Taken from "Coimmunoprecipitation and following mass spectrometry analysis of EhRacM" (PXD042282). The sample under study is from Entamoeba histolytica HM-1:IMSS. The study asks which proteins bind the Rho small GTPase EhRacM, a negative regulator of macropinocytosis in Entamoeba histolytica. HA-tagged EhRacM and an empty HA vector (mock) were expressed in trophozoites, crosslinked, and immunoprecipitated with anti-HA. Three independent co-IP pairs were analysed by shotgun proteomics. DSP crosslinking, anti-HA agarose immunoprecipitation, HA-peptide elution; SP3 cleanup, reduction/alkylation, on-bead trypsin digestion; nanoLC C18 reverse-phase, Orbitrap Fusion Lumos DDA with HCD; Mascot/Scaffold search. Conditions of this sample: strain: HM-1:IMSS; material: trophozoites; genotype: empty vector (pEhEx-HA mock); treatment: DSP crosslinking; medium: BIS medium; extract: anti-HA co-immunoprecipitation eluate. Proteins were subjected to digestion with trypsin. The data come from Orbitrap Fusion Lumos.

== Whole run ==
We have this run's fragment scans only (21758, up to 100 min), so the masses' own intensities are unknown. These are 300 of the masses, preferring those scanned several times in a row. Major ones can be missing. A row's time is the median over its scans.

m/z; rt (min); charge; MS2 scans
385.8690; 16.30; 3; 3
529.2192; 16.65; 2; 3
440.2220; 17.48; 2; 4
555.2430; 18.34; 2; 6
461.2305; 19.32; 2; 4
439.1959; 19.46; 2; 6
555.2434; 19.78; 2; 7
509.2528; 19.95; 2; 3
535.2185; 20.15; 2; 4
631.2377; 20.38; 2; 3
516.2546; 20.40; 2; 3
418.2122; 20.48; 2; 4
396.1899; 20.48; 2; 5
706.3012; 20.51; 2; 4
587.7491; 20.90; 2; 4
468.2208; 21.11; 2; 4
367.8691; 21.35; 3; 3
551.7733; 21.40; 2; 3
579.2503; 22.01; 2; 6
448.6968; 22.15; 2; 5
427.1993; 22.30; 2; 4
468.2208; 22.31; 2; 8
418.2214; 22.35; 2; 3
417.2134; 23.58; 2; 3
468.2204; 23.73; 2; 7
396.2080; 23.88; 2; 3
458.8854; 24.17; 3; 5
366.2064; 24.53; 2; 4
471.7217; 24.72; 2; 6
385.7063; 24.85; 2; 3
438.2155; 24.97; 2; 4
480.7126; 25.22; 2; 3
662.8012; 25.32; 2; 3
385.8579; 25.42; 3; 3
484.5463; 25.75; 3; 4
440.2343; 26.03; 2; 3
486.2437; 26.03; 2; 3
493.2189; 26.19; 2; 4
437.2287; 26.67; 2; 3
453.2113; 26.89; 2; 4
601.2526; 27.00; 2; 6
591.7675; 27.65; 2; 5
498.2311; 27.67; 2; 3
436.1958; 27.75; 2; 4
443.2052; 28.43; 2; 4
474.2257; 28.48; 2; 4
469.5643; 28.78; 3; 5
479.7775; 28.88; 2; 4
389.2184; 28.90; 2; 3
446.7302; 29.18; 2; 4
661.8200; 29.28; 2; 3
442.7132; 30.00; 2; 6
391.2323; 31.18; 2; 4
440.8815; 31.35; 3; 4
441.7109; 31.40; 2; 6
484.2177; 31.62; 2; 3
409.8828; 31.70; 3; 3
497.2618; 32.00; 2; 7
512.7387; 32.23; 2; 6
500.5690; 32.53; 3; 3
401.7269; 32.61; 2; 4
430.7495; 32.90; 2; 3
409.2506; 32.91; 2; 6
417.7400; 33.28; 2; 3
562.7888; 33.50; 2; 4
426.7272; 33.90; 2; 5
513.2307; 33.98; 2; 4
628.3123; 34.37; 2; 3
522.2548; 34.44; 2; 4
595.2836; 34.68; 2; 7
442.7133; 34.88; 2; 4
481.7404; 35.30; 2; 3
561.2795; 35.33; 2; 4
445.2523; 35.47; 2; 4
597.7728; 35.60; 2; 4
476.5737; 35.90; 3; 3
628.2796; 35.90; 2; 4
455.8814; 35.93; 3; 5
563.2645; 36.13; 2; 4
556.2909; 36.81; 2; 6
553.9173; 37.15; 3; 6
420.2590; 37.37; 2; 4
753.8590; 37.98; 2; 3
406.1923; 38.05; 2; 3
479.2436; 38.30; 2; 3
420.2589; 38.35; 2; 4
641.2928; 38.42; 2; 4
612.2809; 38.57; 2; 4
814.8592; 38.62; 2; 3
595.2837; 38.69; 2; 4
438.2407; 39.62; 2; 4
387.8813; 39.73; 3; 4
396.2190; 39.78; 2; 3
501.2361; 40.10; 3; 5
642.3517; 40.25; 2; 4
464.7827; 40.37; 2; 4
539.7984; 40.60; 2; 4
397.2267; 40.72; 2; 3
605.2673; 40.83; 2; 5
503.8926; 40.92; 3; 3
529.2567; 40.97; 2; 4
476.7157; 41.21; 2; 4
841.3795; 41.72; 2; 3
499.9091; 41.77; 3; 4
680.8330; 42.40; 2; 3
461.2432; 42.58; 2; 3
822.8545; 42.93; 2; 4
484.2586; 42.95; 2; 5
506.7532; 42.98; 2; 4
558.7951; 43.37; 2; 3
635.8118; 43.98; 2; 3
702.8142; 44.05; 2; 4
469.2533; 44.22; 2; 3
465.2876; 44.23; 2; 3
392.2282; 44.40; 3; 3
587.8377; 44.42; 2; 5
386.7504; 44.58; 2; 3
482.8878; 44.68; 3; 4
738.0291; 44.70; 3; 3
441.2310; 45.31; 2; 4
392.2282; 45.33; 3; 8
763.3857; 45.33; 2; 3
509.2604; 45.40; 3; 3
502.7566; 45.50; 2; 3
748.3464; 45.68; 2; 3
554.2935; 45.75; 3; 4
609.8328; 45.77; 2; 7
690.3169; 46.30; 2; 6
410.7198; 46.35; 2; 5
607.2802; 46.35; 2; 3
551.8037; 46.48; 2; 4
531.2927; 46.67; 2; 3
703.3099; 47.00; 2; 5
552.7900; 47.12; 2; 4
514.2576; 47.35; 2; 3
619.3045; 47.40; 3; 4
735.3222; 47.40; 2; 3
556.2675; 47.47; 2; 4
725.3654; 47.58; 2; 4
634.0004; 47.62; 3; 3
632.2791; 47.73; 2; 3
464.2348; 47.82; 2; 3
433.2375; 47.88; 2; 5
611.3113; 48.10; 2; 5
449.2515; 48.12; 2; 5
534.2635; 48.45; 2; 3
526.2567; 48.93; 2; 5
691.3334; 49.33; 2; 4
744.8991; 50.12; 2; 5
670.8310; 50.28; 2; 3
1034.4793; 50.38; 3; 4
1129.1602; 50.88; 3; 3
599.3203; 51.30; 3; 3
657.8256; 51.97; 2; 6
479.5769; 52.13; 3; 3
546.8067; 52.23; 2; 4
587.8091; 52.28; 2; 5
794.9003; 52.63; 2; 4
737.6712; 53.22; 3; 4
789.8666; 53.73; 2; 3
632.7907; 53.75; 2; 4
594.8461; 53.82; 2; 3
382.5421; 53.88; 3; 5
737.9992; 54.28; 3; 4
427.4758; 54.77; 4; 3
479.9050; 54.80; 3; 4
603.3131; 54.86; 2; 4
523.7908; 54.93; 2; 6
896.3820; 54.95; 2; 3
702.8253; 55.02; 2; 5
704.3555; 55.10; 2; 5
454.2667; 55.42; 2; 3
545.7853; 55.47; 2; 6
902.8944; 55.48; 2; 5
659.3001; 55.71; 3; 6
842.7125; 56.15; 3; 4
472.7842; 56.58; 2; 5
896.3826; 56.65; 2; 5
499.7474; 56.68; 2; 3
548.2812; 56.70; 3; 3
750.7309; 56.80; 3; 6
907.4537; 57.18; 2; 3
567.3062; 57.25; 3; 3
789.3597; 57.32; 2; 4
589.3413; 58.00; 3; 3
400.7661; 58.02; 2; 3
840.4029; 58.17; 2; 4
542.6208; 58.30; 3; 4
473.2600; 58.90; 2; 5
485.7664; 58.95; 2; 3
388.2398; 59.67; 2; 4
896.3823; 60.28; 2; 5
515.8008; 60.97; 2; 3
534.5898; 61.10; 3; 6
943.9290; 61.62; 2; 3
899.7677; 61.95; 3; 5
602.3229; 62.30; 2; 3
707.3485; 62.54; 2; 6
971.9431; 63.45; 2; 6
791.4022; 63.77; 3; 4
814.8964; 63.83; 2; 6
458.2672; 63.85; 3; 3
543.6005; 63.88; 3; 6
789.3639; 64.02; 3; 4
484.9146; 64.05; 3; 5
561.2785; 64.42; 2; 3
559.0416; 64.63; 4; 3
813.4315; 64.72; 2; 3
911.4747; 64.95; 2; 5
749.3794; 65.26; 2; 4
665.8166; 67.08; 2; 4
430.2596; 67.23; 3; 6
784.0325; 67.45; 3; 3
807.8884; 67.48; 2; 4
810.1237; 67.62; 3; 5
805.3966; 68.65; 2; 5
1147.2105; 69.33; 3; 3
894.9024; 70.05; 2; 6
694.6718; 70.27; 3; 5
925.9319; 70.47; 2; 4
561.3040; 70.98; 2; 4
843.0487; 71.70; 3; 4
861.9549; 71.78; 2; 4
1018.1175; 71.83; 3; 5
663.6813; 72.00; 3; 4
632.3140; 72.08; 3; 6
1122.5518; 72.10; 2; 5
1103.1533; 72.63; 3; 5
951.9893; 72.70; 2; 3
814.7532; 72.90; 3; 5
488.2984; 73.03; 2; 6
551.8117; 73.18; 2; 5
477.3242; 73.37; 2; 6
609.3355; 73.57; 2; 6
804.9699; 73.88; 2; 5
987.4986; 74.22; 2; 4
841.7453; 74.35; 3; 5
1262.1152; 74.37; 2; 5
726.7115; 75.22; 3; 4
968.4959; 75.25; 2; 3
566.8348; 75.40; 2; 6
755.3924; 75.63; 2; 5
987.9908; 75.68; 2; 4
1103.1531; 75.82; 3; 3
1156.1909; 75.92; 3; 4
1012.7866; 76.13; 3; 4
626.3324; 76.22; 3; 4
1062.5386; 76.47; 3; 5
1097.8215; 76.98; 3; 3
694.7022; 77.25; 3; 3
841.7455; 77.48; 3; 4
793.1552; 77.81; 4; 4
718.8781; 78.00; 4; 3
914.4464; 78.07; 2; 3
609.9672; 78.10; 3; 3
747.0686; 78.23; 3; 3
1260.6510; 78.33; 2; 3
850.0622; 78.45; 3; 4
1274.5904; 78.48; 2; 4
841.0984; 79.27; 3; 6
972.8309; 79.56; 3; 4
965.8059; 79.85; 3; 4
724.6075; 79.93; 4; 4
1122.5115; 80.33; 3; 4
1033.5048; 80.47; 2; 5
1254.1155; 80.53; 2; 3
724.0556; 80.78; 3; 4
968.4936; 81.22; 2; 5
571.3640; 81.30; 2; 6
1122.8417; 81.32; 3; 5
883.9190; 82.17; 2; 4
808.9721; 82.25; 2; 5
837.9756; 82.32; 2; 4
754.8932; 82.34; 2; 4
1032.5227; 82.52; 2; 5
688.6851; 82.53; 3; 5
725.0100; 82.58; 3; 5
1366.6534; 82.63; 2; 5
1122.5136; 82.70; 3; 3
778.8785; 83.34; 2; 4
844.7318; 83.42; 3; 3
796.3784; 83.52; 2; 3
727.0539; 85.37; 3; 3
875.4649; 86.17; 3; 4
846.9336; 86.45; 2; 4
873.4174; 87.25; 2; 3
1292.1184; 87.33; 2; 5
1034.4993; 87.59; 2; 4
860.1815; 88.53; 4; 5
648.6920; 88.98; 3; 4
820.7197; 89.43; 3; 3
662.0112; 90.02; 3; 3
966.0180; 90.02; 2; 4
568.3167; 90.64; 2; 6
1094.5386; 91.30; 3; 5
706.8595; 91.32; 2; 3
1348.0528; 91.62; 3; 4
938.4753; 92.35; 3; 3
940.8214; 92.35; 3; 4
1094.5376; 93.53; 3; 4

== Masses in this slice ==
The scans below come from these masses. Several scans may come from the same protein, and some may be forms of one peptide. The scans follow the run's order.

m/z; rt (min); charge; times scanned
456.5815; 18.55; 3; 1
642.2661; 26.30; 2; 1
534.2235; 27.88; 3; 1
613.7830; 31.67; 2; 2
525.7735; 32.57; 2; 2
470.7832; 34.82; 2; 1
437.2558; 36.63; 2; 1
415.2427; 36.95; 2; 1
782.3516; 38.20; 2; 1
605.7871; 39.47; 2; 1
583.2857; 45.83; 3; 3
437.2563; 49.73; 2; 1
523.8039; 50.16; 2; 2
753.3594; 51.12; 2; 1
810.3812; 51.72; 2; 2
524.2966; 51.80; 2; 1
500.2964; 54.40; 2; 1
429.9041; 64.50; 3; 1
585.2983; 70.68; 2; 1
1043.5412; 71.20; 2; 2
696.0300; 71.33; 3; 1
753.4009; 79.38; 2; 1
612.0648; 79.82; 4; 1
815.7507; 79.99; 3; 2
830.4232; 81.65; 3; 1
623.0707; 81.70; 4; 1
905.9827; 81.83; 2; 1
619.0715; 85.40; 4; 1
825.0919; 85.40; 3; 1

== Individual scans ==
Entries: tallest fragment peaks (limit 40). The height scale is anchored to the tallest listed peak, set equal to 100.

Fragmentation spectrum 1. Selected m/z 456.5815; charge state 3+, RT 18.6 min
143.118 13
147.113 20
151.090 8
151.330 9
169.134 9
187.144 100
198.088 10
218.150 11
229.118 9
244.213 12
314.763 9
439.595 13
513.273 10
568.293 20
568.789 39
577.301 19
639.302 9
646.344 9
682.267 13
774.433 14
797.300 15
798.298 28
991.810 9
Explained peaks:
a2	187.144
y10-17(2+)	568.789
y10-18(2+)	568.293
y1	147.113
y10(2+)	577.301
y7	774.433
y2	218.150
y9(2+)	513.273
internal-DI	229.118
y6	646.344
Peptide candidates:
1. TIQNHKDIEAAK 95%

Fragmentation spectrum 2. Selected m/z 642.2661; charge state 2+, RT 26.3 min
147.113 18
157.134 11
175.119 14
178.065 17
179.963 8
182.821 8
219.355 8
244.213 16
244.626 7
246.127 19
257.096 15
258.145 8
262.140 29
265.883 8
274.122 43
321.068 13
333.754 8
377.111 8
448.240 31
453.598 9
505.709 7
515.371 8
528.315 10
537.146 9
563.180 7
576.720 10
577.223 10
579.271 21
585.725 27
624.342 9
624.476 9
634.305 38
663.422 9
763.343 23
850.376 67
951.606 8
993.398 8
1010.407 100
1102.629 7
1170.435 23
Explained peaks:
y9	1010.407
y8	850.376
b2	274.122
y6	634.305
y4	448.240
y2	262.140
y10(2+)	585.725
y7	763.343
y10	1170.435
a2	246.127
y1	147.113
internal-C(+57.02)C(+57.02)	321.068
y10-18(2+) M+1	577.223
y10-18(2+)	576.720
internal-C(+57.02)C(+57.02)SE	537.146
internal-C(+57.02)SE	377.111
y9(2+)	505.709
Peptide candidates:
1. LC(+57.02)C(+57.02)SEGESVDK 99%

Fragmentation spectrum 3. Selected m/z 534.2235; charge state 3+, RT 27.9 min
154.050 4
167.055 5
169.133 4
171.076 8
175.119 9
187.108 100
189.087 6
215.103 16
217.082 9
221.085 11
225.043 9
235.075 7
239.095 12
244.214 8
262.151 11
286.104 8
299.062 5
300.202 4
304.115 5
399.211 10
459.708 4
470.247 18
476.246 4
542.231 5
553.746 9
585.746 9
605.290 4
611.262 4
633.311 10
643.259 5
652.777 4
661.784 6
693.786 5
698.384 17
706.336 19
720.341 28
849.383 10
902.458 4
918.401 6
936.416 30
Explained peaks:
a2	187.108
y8	936.416
y6	720.341
y4	470.247
b2	215.103
y2	262.151
y5	633.311
y3	399.211
y7	849.383
y10-64(2+)	553.746
internal-TD	217.082
y10(2+)	585.746
y1	175.119
internal-TDS-18	286.104
internal-SM(+15.99)	235.075
internal-TD-28	189.087
y12-64(2+)	661.784
y8-18	918.401
internal-TDS	304.115
y11(2+)	643.259
y12(2+)	693.786
y9(2+)	542.231
y8-18(2+)	459.708
y11-64(2+)	611.262
Peptide candidates:
1. DVTDSM(+15.99)SESYAHSR 99%
Probably co-isolated: KVQQVDPVTESNQK, charge 3, m/z 533.95; its peaks: y4 476.246, y5 605.290, b6 698.384, y6 706.336, y8 902.458

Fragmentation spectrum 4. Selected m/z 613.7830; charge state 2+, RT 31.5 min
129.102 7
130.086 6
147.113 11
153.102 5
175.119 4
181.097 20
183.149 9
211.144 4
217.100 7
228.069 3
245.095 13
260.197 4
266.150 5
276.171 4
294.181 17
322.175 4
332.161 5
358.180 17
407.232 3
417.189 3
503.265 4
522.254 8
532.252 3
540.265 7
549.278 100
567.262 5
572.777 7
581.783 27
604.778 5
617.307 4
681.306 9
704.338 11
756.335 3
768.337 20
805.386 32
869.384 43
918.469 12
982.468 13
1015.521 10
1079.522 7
Explained peaks:
y7	869.384
y7-64	805.386
prec-64(2+)	581.783
b2-64	181.097
y6	768.337
b3-64	294.181
b3	358.180
b2	245.095
y8	982.468
y8-64	918.469
y6-64	704.338
y1	147.113
y9-64	1015.521
y5	681.306
y9(2+)	540.265
a2	217.100
y1-18	129.102
y9	1079.522
y1-17	130.086
prec-18(2+)	604.778
y4	567.262
y5-64	617.307
y4-64	503.265
y2	260.197
y3	407.232
b7-64	756.335
Peptide candidates:
1. M(+15.99)PITSNC(+57.02)M(+15.99)IK 99%

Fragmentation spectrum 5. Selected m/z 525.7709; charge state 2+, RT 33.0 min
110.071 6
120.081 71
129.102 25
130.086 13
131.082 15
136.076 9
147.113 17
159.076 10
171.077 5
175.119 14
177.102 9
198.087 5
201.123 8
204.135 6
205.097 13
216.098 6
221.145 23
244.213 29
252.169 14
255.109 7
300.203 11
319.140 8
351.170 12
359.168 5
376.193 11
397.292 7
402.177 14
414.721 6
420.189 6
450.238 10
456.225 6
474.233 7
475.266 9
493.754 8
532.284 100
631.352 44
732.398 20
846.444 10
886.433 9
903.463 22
Explained peaks:
y5	532.284
F immonium	120.081
y6	631.352
y9	903.463
y7	732.398
b4-18	402.177
y1	175.119
b2	205.097
y3	376.193
y8	846.444
a2	177.102
y4	475.266
y9-17	886.433
b3	319.140
internal-TV	201.123
b4	420.189
internal-NT	216.098
y8-18(2+)	414.721
internal-NT-18	198.087
y3-17	359.168
Peptide candidates:
1. FGNTVGVSNR 99%

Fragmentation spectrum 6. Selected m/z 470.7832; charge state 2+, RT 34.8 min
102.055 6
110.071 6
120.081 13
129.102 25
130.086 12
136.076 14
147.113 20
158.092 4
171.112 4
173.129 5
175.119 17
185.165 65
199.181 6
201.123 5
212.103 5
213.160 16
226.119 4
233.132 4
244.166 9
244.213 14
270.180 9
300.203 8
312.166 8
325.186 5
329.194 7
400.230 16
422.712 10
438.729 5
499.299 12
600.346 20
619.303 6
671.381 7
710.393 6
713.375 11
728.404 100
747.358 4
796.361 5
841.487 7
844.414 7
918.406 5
Explained peaks:
y8	728.404
a2	185.165
y6	600.346
y1	175.119
b2	213.160
y4	400.230
y5	499.299
b3	270.180
y3-17	312.166
y3	329.194
y7	671.381
y9	841.487
y8-18	710.393
internal-TV-28	173.129
internal-VAPG	325.186
internal-TV	201.123
internal-APG	226.119
internal-IG	171.112
y1-17	158.092
Peptide candidates:
1. VIGATVAPGR 99%

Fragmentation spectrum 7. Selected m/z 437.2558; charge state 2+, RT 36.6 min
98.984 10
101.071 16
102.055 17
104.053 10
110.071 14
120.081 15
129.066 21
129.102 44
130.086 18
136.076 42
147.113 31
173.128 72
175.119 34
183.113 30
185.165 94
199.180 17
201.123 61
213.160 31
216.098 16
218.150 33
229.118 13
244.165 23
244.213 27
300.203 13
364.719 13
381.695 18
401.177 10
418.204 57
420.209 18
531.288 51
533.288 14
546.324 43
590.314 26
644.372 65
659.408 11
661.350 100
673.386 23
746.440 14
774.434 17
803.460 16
Explained peaks:
y7	661.350
a2	185.165
y2-17	201.123
y1-18	129.102
y2	218.150
b2	213.160
y1	147.113
y6	590.314
y4	420.209
y1-17	130.086
y8	774.434
y5	533.288
Peptide candidates:
1. VLAGISDAK 99%

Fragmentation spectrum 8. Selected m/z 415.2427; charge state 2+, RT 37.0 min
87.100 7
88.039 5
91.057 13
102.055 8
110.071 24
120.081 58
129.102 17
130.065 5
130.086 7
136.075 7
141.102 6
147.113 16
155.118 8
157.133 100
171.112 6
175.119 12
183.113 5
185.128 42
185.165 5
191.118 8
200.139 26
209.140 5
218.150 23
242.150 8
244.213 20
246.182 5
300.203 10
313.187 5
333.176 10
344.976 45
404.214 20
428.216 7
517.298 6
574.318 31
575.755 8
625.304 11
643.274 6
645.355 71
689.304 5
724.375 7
Explained peaks:
a2	157.133
y7	645.355
b2	185.128
y6	574.318
y2-18	200.139
y2	218.150
y4	404.214
y1-18	129.102
y1	147.113
y3	333.176
internal-LAG	242.150
y1-17	130.086
y5	517.298
internal-GI	171.112
b4	313.187
D immonium	88.039
Peptide candidates:
1. ALAGIADAK 99%

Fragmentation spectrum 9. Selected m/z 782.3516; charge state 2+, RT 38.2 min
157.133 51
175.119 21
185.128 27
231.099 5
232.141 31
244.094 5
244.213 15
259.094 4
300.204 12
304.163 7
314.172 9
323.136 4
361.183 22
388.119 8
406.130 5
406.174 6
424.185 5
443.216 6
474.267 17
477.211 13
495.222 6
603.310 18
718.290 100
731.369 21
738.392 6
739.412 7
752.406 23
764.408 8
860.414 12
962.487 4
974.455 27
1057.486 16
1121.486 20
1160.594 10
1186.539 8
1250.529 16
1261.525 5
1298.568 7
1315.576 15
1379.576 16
Explained peaks:
a2	157.133
y2	232.141
b2	185.128
y8	974.455
y3	361.183
y6	731.369
y1	175.119
y9	1121.486
y5	603.310
y4	474.267
y10	1250.529
y9-64	1057.486
y11	1379.576
y11-64	1315.576
y7	860.414
b3	314.172
y10-64	1186.539
internal-EEM(+15.99)-18	388.119
b4	443.216
internal-EE-28	231.099
internal-NE	244.094
internal-EEM(+15.99)	406.130
internal-EE	259.094
Peptide candidates:
1. AIEEM(+15.99)NEQELEGR 99%

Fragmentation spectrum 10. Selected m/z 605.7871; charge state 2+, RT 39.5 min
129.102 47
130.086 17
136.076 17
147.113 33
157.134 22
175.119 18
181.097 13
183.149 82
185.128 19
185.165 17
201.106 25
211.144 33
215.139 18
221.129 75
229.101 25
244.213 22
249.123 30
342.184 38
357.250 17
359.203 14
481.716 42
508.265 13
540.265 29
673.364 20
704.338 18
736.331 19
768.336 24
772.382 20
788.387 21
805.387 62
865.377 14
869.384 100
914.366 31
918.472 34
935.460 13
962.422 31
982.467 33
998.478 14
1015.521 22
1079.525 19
Against scan 4, the neutral mass is about 15.99 Da lighter. Shared peaks include scan 4's y1, y6, y7, y8, y9 and y9(2+). Shifted by that mass: that scan's b2 to 229.101, b3 to 342.184.
Explained peaks:
y7	869.384
y7-64	805.387
y1-18	129.102
b3	342.184
y8-64	918.472
y1	147.113
y8	982.467
y9(2+)	540.265
b2	229.101
a2	201.106
y6	768.336
y9-64	1015.521
y9	1079.525
y6-64	704.338
y1-17	130.086
y9-64(2+)	508.265
Peptide candidates:
1. MPITSNC(+57.02)M(+15.99)IK 99%

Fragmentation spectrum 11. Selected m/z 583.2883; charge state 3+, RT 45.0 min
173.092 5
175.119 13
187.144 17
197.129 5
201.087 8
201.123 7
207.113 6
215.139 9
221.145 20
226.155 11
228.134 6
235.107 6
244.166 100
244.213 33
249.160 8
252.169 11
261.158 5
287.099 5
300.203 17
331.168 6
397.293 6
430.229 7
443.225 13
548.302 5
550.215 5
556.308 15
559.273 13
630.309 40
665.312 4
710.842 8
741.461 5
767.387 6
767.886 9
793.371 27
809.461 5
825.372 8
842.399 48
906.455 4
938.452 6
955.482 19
Explained peaks:
y2	244.166
b8	842.399
y6	630.309
y7	793.371
b9	955.482
b5	556.308
b4	443.225
y5	559.273
y2-18	226.155
b8-17	825.372
internal-AE	201.087
y4	430.229
b9-17	938.452
internal-IN	228.134
internal-YA-28	207.113
internal-YA	235.107
internal-NGD	287.099
internal-AE-28	173.092
y8	906.455
Peptide candidates:
1. KNAEINGDLYAEADPK 99%

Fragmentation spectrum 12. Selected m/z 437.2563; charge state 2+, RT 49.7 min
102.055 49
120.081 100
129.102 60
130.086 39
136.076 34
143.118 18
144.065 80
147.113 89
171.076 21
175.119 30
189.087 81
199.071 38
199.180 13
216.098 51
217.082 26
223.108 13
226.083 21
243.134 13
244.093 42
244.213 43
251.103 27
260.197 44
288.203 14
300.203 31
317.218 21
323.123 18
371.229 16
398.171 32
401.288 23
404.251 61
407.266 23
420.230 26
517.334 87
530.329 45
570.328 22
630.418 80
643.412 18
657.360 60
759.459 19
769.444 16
Explained peaks:
y1	147.113
y5	517.334
y6	630.418
y4	404.251
y1-18	129.102
a2	216.098
E immonium	102.055
y2	260.197
b2	244.093
y1-17	130.086
y3	317.218
b2-18	226.083
y7	759.459
y7-18(2+)	371.229
Peptide candidates:
1. NELLSGIK 99%

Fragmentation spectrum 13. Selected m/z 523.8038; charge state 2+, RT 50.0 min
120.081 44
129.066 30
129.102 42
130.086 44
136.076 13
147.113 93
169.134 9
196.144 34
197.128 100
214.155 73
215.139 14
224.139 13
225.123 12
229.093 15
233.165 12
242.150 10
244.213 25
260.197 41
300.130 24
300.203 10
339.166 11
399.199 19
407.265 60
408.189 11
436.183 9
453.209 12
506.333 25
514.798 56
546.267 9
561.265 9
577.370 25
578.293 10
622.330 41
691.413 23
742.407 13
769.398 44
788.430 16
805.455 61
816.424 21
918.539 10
Explained peaks:
y1	147.113
a2	214.155
y7	805.455
y3	407.265
prec-18(2+)	514.798
F immonium	120.081
y1-17	130.086
b7-18	769.398
y1-18	129.102
b6-18	622.330
y2	260.197
y4	506.333
y5	577.370
internal-NNA	300.130
y6	691.413
internal-NNAV	399.199
y7-17	788.430
internal-NN	229.093
b2-18	224.139
b2-17	225.123
b4-17	453.209
b3-17	339.166
b2	242.150
y8	918.539
Peptide candidates:
1. QINNAVFIK 99%

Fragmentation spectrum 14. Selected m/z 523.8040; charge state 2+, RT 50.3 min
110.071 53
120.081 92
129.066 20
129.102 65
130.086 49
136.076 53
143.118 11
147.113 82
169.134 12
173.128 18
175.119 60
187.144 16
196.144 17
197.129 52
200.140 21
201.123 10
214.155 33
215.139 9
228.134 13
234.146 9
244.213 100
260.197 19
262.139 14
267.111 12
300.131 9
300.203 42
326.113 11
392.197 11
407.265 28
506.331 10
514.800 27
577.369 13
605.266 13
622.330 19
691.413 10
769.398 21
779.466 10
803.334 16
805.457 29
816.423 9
Same precursor as scan 13 and at about the same time. Recurring here: that scan's y1, y2, y3, y4, y5, y6 and y7.
Explained peaks:
F immonium	120.081
y1	147.113
y1-18	129.102
y1-17	130.086
a2	214.155
y7	805.457
y3	407.265
prec-18(2+)	514.800
b7-18	769.398
b6-18	622.330
y2	260.197
y5	577.369
y4	506.331
y6	691.413
internal-NNA	300.131
Peptide candidates:
1. QINNAVFIK 99%

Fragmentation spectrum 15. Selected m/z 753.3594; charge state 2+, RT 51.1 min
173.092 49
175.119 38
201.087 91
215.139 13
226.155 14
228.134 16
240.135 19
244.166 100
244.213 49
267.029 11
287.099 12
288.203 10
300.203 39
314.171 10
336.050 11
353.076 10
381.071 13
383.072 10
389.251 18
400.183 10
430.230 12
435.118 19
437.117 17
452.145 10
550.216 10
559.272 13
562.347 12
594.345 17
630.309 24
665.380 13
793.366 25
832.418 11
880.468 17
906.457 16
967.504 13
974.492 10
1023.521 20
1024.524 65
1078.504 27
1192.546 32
Against scan 11, this peptide measures about 242.14 Da lighter. Shared peaks include that scan's y2, y4, y5, y6, y7 and y8. Shifted by that mass: that scan's b4 to 201.087 (b2 here), b5 to 314.171 (b3 here).
Explained peaks:
y2	244.166
b2	201.087
a2	173.092
y11	1192.546
y10	1078.504
y7	793.366
y6	630.309
y8	906.457
internal-IN	228.134
y2-18	226.155
y5	559.272
internal-NGD	287.099
y4	430.230
b3	314.171
internal-INGD	400.183
Peptide candidates:
1. AEINGDLYAEADPK 99%

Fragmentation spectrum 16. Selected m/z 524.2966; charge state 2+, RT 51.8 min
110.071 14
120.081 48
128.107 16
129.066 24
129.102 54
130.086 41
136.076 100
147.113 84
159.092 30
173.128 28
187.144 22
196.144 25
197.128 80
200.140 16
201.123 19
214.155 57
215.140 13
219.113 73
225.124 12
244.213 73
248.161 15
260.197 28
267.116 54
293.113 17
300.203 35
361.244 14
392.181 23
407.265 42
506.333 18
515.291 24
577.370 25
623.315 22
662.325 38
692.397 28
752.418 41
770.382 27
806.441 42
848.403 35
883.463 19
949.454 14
Against scan 14, this peptide measures about 0.99 Da heavier. Shared peaks include scan 14's y1, y2, y3, y4 and y5. Moved by the same mass: scan 14's y6 to 692.397, y7 to 806.441.
Explained peaks:
y1	147.113
a2	214.155
y1-18	129.102
F immonium	120.081
y7	806.441
y3	407.265
y1-17	130.086
y2	260.197
y6	692.397
b7-18	770.382
y5	577.370
prec-18(2+)	515.291
b6-18	623.315
b8-18	883.463
y4	506.333
b2-17	225.124
Peptide candidates:
1. QINN(+0.98)AVFIK 95%

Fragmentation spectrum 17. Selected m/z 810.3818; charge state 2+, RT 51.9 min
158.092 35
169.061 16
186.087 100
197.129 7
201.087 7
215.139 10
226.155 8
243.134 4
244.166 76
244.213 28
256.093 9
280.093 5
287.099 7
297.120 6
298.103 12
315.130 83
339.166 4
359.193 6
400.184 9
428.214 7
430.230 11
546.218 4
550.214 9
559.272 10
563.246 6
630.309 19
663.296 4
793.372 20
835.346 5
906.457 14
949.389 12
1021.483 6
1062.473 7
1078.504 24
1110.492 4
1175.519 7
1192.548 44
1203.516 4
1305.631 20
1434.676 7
Against scan 15, the neutral mass is about 114.04 Da heavier. Shared peaks include that scan's y2, y4, y5, y6, y7, y8, y10 and y11. Shifted by that mass: scan 15's b2 to 315.130 (b3 here), b3 to 428.214 (b4 here).
Explained peaks:
b2	186.087
b3	315.130
y2	244.166
y11	1192.548
a2	158.092
y10	1078.504
y7	793.372
y12	1305.631
y6	630.309
b2-17	169.061
y8	906.457
b3-17	298.103
y4	430.230
internal-EI-28	215.139
y5	559.272
internal-INGD	400.184
y2-18	226.155
internal-AE	201.087
y11-17	1175.519
y13	1434.676
internal-NGD	287.099
b4	428.214
y9	1021.483
y3	359.193
b3-18	297.120
internal-EI	243.134
Peptide candidates:
1. NAEINGDLYAEADPK 99%

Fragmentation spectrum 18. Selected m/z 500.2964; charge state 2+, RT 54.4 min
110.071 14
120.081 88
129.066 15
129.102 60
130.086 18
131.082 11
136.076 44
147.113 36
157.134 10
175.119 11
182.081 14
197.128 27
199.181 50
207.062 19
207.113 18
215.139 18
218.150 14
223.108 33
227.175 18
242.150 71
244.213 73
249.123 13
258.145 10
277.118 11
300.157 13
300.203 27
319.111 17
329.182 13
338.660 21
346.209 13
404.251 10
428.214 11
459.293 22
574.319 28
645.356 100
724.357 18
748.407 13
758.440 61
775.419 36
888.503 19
Explained peaks:
y6	645.356
b3	242.150
y7	758.440
y1-18	129.102
y1	147.113
y5	574.319
y4	459.293
y1-17	130.086
b2	129.066
y2	218.150
y3	346.209
y3-17	329.182
internal-LAD	300.157
internal-ADIQ	428.214
Peptide candidates:
1. GALLADIQAK 99%

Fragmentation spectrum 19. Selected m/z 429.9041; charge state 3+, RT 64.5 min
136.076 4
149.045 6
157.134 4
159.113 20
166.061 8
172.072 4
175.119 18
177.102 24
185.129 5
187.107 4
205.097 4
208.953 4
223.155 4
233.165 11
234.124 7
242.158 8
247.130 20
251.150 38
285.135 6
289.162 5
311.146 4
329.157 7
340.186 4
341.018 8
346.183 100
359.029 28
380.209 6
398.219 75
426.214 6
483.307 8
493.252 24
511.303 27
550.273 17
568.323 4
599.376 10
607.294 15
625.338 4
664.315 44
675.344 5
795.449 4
Explained peaks:
y3	346.183
b3	398.219
y7	664.315
b2	251.150
b4	511.303
internal-GF-28	177.102
y4	493.252
y4(2+)	247.130
y1	175.119
y5	550.273
y6	607.294
a4	483.307
y3-17	329.157
internal-HF	285.135
b3-18	380.209
y2	289.162
internal-GF	205.097
internal-GN	172.072
b8	795.449
a2	223.155
Peptide candidates:
1. IHFILGGGFGNR 99%

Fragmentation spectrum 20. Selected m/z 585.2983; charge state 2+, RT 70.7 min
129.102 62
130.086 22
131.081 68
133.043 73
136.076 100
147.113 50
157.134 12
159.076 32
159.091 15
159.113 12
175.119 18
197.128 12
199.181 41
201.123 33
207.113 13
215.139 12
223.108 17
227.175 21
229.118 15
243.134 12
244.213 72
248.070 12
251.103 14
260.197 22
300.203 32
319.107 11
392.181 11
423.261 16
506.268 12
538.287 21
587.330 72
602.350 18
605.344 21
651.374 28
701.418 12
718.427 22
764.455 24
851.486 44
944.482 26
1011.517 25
Explained peaks:
Y immonium	136.076
C(cam) immonium	133.043
a2	131.081
y1-18	129.102
y1	147.113
y7	851.486
internal-LL-28	199.181
internal-SL	201.123
b2	159.076
y5	651.374
y8	1011.517
y6	764.455
y1-17	130.086
y2	260.197
y4	538.287
internal-LL	227.175
y3	423.261
internal-LD	229.118
internal-C(+57.02)S	248.070
b3	319.107
internal-LDY	392.181
Peptide candidates:
1. SAC(+57.02)SLLDYIK 99%

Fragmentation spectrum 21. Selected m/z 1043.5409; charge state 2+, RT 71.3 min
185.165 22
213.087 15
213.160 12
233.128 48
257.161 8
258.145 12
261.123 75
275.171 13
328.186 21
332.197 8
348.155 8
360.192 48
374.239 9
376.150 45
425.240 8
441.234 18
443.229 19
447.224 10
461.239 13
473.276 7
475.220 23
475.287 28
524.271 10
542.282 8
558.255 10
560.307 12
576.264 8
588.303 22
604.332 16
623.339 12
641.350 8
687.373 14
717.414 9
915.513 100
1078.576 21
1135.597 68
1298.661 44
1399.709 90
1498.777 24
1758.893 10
Explained peaks:
y8	915.513
y12	1399.709
internal-PY	261.123
y10	1135.597
internal-PYV	360.192
internal-PY-28	233.128
internal-DPY	376.150
y11	1298.661
y4	475.287
y13	1498.777
internal-VDPY	475.220
a2	185.165
b5	588.303
y9	1078.576
b3	328.186
internal-PTLE	441.234
y5	604.332
internal-DP	213.087
b6	687.373
internal-PYVT	461.239
y2	275.171
b2	213.160
y2-17	258.145
a5	560.307
y15	1758.893
y6	717.414
y3	374.239
b4	425.240
internal-PTLET	542.282
internal-PTLETV	641.350
y2-18	257.161
Peptide candidates:
1. LVDPYVTYGYPTLETVQK 99%

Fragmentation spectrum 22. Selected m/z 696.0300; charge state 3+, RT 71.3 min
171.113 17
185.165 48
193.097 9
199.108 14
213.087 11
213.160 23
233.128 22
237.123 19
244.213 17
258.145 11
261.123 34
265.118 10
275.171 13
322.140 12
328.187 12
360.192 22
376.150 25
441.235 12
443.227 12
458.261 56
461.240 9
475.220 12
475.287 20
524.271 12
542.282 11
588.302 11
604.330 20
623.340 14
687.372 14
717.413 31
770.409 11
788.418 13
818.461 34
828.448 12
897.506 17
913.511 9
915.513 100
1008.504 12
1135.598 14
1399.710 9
Same neutral mass as scan 21, in a different charge state and at about the same time. Recurring here: scan 21's b6, y2, y4, y5, y6, y8, y10 and y12.
Explained peaks:
y8	915.513
y8(2+)	458.261
a2	185.165
internal-PY	261.123
y7	818.461
y6	717.413
internal-DPY	376.150
b2	213.160
internal-PYV	360.192
internal-PY-28	233.128
y5	604.330
y4	475.287
internal-TY-28	237.123
y8-18	897.506
internal-PT-28	171.113
b6	687.372
internal-PT	199.108
y10	1135.598
y2	275.171
b7	788.418
b3	328.187
internal-VDPY	475.220
internal-PTLE	441.235
b9	1008.504
internal-TYG	322.140
internal-DP	213.087
internal-PTLET	542.282
b7-18	770.409
y2-17	258.145
b5	588.302
internal-TY	265.118
internal-PYVT	461.240
y12	1399.710
Peptide candidates:
1. LVDPYVTYGYPTLETVQK 99%

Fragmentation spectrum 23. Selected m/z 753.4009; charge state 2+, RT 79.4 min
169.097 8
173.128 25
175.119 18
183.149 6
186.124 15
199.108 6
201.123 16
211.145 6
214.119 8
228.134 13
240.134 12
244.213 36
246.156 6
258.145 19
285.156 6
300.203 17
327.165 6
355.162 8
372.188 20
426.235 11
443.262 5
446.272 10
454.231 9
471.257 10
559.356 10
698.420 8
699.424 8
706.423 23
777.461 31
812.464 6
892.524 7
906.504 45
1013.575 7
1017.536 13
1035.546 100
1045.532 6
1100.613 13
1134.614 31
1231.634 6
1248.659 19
Explained peaks:
y9	1035.546
y8	906.504
y10	1134.614
y7	777.461
internal-TV-28	173.128
y6	706.423
b4	372.188
y11	1248.659
b3	258.145
y1	175.119
internal-TV	201.123
internal-NV-28	186.124
y9-18	1017.536
internal-LN	228.134
b3-18	240.134
y4	446.272
y5	559.356
b5	471.257
b5-17	454.231
b4-17	355.162
internal-NV	214.119
y2	246.156
internal-GLN	285.156
y11-17	1231.634
a5	443.262
Peptide candidates:
1. SGLNVEEAFLTVAR 99%

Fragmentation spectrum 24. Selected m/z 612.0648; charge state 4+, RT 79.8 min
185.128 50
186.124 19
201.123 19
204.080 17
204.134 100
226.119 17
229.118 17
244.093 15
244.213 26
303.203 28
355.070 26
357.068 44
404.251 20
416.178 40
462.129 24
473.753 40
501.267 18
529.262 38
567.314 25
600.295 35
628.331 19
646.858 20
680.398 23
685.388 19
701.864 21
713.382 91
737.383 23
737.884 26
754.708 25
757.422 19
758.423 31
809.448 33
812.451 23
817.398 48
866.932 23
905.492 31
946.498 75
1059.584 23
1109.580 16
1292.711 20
Explained peaks:
y2	204.134
b7	713.382
y8	946.498
b2	185.128
y14(2+)	817.398
internal-GDKD	416.178
y8(2+)	473.753
b6	600.295
y7	809.448
y3	303.203
y13(2+) M+1	737.884
y5	567.314
internal-C(+57.02)ADD	462.129
y15(2+)	866.932
b8	812.451
y6	680.398
y9	1059.584
y13(2+)	737.383
y12(2+)	701.864
y4	404.251
a7	685.388
y2-18	186.124
internal-TV	201.123
internal-DI	229.118
Peptide candidates:
1. ALGDKDIVC(+57.02)ADDLIHEIYTVGK 99%

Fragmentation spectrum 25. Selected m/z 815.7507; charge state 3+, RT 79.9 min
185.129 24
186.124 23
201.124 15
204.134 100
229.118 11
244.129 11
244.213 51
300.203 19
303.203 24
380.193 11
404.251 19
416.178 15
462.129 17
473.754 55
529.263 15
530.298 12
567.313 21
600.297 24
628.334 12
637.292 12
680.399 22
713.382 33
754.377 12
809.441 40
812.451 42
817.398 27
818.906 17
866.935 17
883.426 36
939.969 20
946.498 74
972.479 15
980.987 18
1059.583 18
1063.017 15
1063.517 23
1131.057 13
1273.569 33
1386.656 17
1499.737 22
The same neutral mass as scan 24, in a different charge state and at about the same time. Recurring here: scan 24's y5, y6, y7, y8, y8(2+), y9, y14(2+) and y15(2+).
Explained peaks:
y2	204.134
y8	946.498
y8(2+)	473.754
b8	812.451
y7	809.441
b16(2+)	883.426
b7	713.382
b12	1273.569
y14(2+)	817.398
b6	600.297
y3	303.203
b2	185.129
y2-18	186.124
b19-17(2+)	1063.517
b14	1499.737
y6	680.399
y5	567.313
b17(2+)	939.969
y4	404.251
y9	1059.583
y17(2+)	980.987
y15(2+)	866.935
b15(2+)	818.906
internal-C(+57.02)ADD	462.129
b13	1386.656
internal-GDKD	416.178
b9	972.479
internal-TV	201.124
b19-18(2+)	1063.017
y20(2+)	1131.057
y9(2+)	530.298
y20(3+)	754.377
b12(2+)	637.292
internal-DI	229.118
internal-DK	244.129
internal-IHE	380.193
Peptide candidates:
1. ALGDKDIVC(+57.02)ADDLIHEIYTVGK 99%

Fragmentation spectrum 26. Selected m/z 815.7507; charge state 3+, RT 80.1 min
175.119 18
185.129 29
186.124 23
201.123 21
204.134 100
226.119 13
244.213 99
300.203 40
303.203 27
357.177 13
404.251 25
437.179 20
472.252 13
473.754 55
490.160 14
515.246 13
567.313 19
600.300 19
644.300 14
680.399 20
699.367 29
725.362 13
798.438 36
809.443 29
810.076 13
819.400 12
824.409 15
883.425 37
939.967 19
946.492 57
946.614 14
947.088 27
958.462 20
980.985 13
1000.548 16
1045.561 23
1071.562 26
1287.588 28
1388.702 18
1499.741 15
Explained peaks:
y2	204.134
y8	946.492
y8(2+)	473.754
b16(2+)	883.425
b8	798.438
y7	809.443
b7	699.367
b2	185.129
b12	1287.588
y3	303.203
y4	404.251
y9	1045.561
y2-18	186.124
internal-TV	201.123
y6	680.399
b9	958.462
b17(2+)	939.967
b6	600.300
y5	567.313
y12	1388.702
y14(2+)	824.409
b14	1499.741
internal-C(+57.02)VDD	490.160
b12(2+)	644.300
b4	357.177
prec-17(3+)	810.076
y17(2+)	980.985
Peptide candidates:
1. ALGDKDVVC(+57.02)VDDLVHEIYTVGK 99%

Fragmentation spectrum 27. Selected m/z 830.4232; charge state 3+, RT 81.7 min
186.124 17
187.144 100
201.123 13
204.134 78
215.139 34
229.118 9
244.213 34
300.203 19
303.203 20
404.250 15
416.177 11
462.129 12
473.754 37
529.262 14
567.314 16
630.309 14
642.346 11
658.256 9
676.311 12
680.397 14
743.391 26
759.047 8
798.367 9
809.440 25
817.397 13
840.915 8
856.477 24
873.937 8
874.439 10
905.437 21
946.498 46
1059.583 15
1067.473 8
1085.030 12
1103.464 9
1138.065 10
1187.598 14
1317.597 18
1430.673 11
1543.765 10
Explained peaks:
a2	187.144
y2	204.134
y8	946.498
y8(2+)	473.754
b2	215.139
b7	743.391
y7	809.440
b8	856.477
b16(2+)	905.437
y3	303.203
b12	1317.597
y2-18	186.124
y5	567.314
y9	1059.583
y4	404.250
b6	630.309
y6	680.397
y14(2+)	817.397
internal-TV	201.123
b19-18(2+)	1085.030
internal-C(+57.02)ADD	462.129
internal-GDKD	416.177
b13	1430.673
b14	1543.765
y20(2+)	1138.065
y15(2+) M+1	874.439
internal-DI	229.118
b15(2+)	840.915
y20(3+)	759.047
y15(2+)	873.937
Peptide candidates:
1. TLGDKDIIC(+57.02)ADDLIHEIYTVGK 99%

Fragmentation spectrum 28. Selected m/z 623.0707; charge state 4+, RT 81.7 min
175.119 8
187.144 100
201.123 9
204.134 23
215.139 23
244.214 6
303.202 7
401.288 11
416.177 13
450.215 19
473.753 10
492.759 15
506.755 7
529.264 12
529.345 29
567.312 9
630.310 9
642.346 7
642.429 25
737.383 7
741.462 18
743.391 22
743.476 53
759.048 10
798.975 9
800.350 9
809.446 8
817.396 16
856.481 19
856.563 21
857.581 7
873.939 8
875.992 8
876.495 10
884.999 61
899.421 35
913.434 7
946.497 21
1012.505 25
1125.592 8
Same neutral mass as scan 27, at another charge and at about the same time. Shared peaks include that scan's y3, y5, y7, y8, y8(2+), y14(2+), y15(2+) and y20(3+).
Explained peaks:
a2	187.144
b2	215.139
y2	204.134
b7	743.391
y8	946.497
b8	856.481
y14(2+)	817.396
internal-GDKD	416.177
y8(2+)	473.753
y20(3+)	759.048
b6	630.310
internal-TV	201.123
y5	567.312
y15(2+)	873.939
y7	809.446
y3	303.202
y13(2+)	737.383
Peptide candidates:
1. TLGDKDIIC(+57.02)ADDLIHEIYTVGK 90%
Probably co-isolated: VGDDLRQDILTLQILR, charge 3, m/z 623.36; its peaks: y1 175.119, y3 401.288, y4 529.345, y5 642.429, y6 743.476, y7 856.563, b8 899.421, b9 1012.505, b10 1125.592

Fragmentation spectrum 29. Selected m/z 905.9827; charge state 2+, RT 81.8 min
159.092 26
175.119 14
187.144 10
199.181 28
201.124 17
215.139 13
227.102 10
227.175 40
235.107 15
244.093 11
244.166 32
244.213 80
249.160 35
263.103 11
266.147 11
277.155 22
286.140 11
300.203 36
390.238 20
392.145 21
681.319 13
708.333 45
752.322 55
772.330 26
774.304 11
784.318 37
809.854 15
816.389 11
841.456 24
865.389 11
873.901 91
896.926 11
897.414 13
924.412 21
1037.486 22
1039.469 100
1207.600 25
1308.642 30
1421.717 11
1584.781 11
Explained peaks:
b2	227.175
y11	1308.642
a2	199.181
y10	1207.600
y8	1037.486
y7	924.412
b3	390.238
y5	681.319
y12	1421.717
y13	1584.781
Peptide candidates:
1. ILYLTGLLDQYQNEK 99%

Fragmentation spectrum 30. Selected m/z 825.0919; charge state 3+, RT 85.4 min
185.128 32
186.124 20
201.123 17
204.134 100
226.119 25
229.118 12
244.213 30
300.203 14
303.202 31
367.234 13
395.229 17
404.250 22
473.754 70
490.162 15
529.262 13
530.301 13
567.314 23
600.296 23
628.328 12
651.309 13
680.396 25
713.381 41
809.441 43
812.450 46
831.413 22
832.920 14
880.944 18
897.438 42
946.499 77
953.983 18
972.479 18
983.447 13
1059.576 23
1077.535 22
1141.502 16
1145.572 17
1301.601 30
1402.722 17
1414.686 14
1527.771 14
Explained peaks:
y2	204.134
y8	946.499
y8(2+)	473.754
b8	812.450
y7	809.441
b16(2+)	897.438
b7	713.381
b2	185.128
y3	303.202
b12	1301.601
y6	680.396
y9	1059.576
y5	567.314
b6	600.296
y4	404.250
y14(2+)	831.413
y2-18	186.124
y15(2+)	880.944
b17(2+)	953.983
b9	972.479
y12	1402.722
internal-TV	201.123
internal-C(+57.02)VDD	490.162
b14	1527.771
b13	1414.686
b15(2+)	832.920
b12(2+)	651.309
internal-DI	229.118
Peptide candidates:
1. ALGDKDIVC(+57.02)VDDLIHEIYTVGK 99%

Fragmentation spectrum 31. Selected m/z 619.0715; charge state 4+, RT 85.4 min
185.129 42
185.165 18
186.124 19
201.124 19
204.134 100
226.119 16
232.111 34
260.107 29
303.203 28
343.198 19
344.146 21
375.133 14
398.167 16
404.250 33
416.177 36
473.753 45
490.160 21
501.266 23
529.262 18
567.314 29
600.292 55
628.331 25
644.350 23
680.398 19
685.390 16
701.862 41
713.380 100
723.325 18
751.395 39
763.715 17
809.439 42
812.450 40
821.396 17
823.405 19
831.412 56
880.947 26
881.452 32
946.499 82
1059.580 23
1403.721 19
The same neutral mass as scan 30, in a different charge state and at about the same time. The peaks in common include scan 30's y5, y6, y7, y8, y8(2+), y9, y14(2+) and y15(2+).
Explained peaks:
y2	204.134
b7	713.380
y8	946.499
y14(2+)	831.412
b6	600.292
y8(2+)	473.753
b2	185.129
y7	809.439
y12(2+)	701.862
b8	812.450
y13(2+)	751.395
internal-GDKD	416.177
internal-VC(+57.02)-28	232.111
y4	404.250
y15(2+) M+1	881.452
internal-VC(+57.02)	260.107
y5	567.314
y3	303.203
y15(2+)	880.947
y11(2+)	644.350
y13(3+)	501.266
y9	1059.580
internal-C(+57.02)VDD	490.160
internal-DDL	344.146
y2-18	186.124
internal-TV	201.124
y6	680.398
y20(3+)	763.715
a7	685.390
internal-C(+57.02)VD	375.133
Peptide candidates:
1. ALGDKDIVC(+57.02)VDDLIHEIYTVGK 99%

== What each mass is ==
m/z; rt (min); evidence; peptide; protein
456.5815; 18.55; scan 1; TIQNHKDIEAAK; 60S ribosomal protein L7, putative (C4M938)
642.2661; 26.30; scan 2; LC(+57.02)C(+57.02)SEGESVDK; Protein kinase, putative (C4M522)
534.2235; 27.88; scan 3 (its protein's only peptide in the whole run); DVTDSM(+15.99)SESYAHSR; Rab family GTPase (A0A8U0WP86) (rests on one peptide)
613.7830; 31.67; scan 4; M(+15.99)PITSNC(+57.02)M(+15.99)IK; 60S ribosomal protein L7, putative (C4M938)
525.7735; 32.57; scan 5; FGNTVGVSNR; Uncharacterized protein (C4M1F9)
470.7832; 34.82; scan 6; VIGATVAPGR; Protein kinase, putative (C4M522)
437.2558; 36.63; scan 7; VLAGISDAK; a variant or close relative of Actobindin, putative (C4M7H1)
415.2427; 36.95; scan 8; ALAGIADAK; Actobindin, putative (C4M7H1)
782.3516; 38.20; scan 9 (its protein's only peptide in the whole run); AIEEM(+15.99)NEQELEGR; RNA recognition motif domain containing protein (C4M0S0) (rests on one peptide)
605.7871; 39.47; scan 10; MPITSNC(+57.02)M(+15.99)IK; 60S ribosomal protein L7, putative (C4M938)
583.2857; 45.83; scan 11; KNAEINGDLYAEADPK; 60S ribosomal protein L7, putative (C4M938)
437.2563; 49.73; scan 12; NELLSGIK; Actobindin, putative (C4M7H1)
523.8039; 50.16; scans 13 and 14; QINNAVFIK; 60S ribosomal protein L7, putative (C4M938)
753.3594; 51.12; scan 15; AEINGDLYAEADPK; 60S ribosomal protein L7, putative (C4M938)
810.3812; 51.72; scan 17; NAEINGDLYAEADPK; 60S ribosomal protein L7, putative (C4M938)
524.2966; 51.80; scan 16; QINN(+0.98)AVFIK; 60S ribosomal protein L7, putative (C4M938)
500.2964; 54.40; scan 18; GALLADIQAK; Actobindin, putative (C4M7H1)
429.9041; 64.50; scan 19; IHFILGGGFGNR; 60S ribosomal protein L7, putative (C4M938)
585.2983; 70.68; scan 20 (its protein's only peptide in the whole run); SAC(+57.02)SLLDYIK; Uncharacterized protein (C4LZN1) (rests on one peptide)
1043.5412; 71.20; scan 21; LVDPYVTYGYPTLETVQK; 60S ribosomal protein L7, putative (C4M938)
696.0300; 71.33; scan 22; LVDPYVTYGYPTLETVQK; 60S ribosomal protein L7, putative (C4M938)
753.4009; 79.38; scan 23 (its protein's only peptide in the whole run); SGLNVEEAFLTVAR; Ras-related protein Rab-7b (C4M717) (rests on one peptide)
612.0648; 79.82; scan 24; ALGDKDIVC(+57.02)ADDLIHEIYTVGK; 60S ribosomal protein L7, putative (C4M938)
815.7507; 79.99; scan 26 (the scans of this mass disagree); ALGDKDVVC(+57.02)VDDLVHEIYTVGK; a variant or close relative of 60S ribosomal protein L7, putative (C4M938)
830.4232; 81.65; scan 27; TLGDKDIIC(+57.02)ADDLIHEIYTVGK; a variant or close relative of 60S ribosomal protein L7, putative (C4M938)
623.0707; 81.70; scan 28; TLGDKDIIC(+57.02)ADDLIHEIYTVGK; a variant or close relative of 60S ribosomal protein L7, putative (C4M938)
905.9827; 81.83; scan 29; ILYLTGLLDQYQNEK; Uncharacterized protein (C4M1F9)
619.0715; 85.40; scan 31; ALGDKDIVC(+57.02)VDDLIHEIYTVGK; a variant or close relative of 60S ribosomal protein L7, putative (C4M938)
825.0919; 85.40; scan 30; ALGDKDIVC(+57.02)VDDLIHEIYTVGK; a variant or close relative of 60S ribosomal protein L7, putative (C4M938)

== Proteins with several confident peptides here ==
- Scans 1, 4, 10, 11, 13, 14, 15, 16, 17, 19, 21, 22, 24, 25, 26, 27, 28, 30 and 31: 12 peptides of 60S ribosomal protein L7, putative (EHI_025830, C4M938) or of its close relatives.
- Scans 2 and 6: 2 peptides of Protein kinase, putative (EHI_128070, C4M522). These scans cover residues 98-108 and 193-202 of its 396 residues.
- Scans 5 and 29: 2 peptides of Uncharacterized protein (EHI_192280, C4M1F9). These scans cover residues 641-655 and 775-784 of its 1177 residues.
- Scans 7, 8, 12 and 18: 4 peptides of Actobindin, putative (EHI_158570, C4M7H1) or of its close relatives.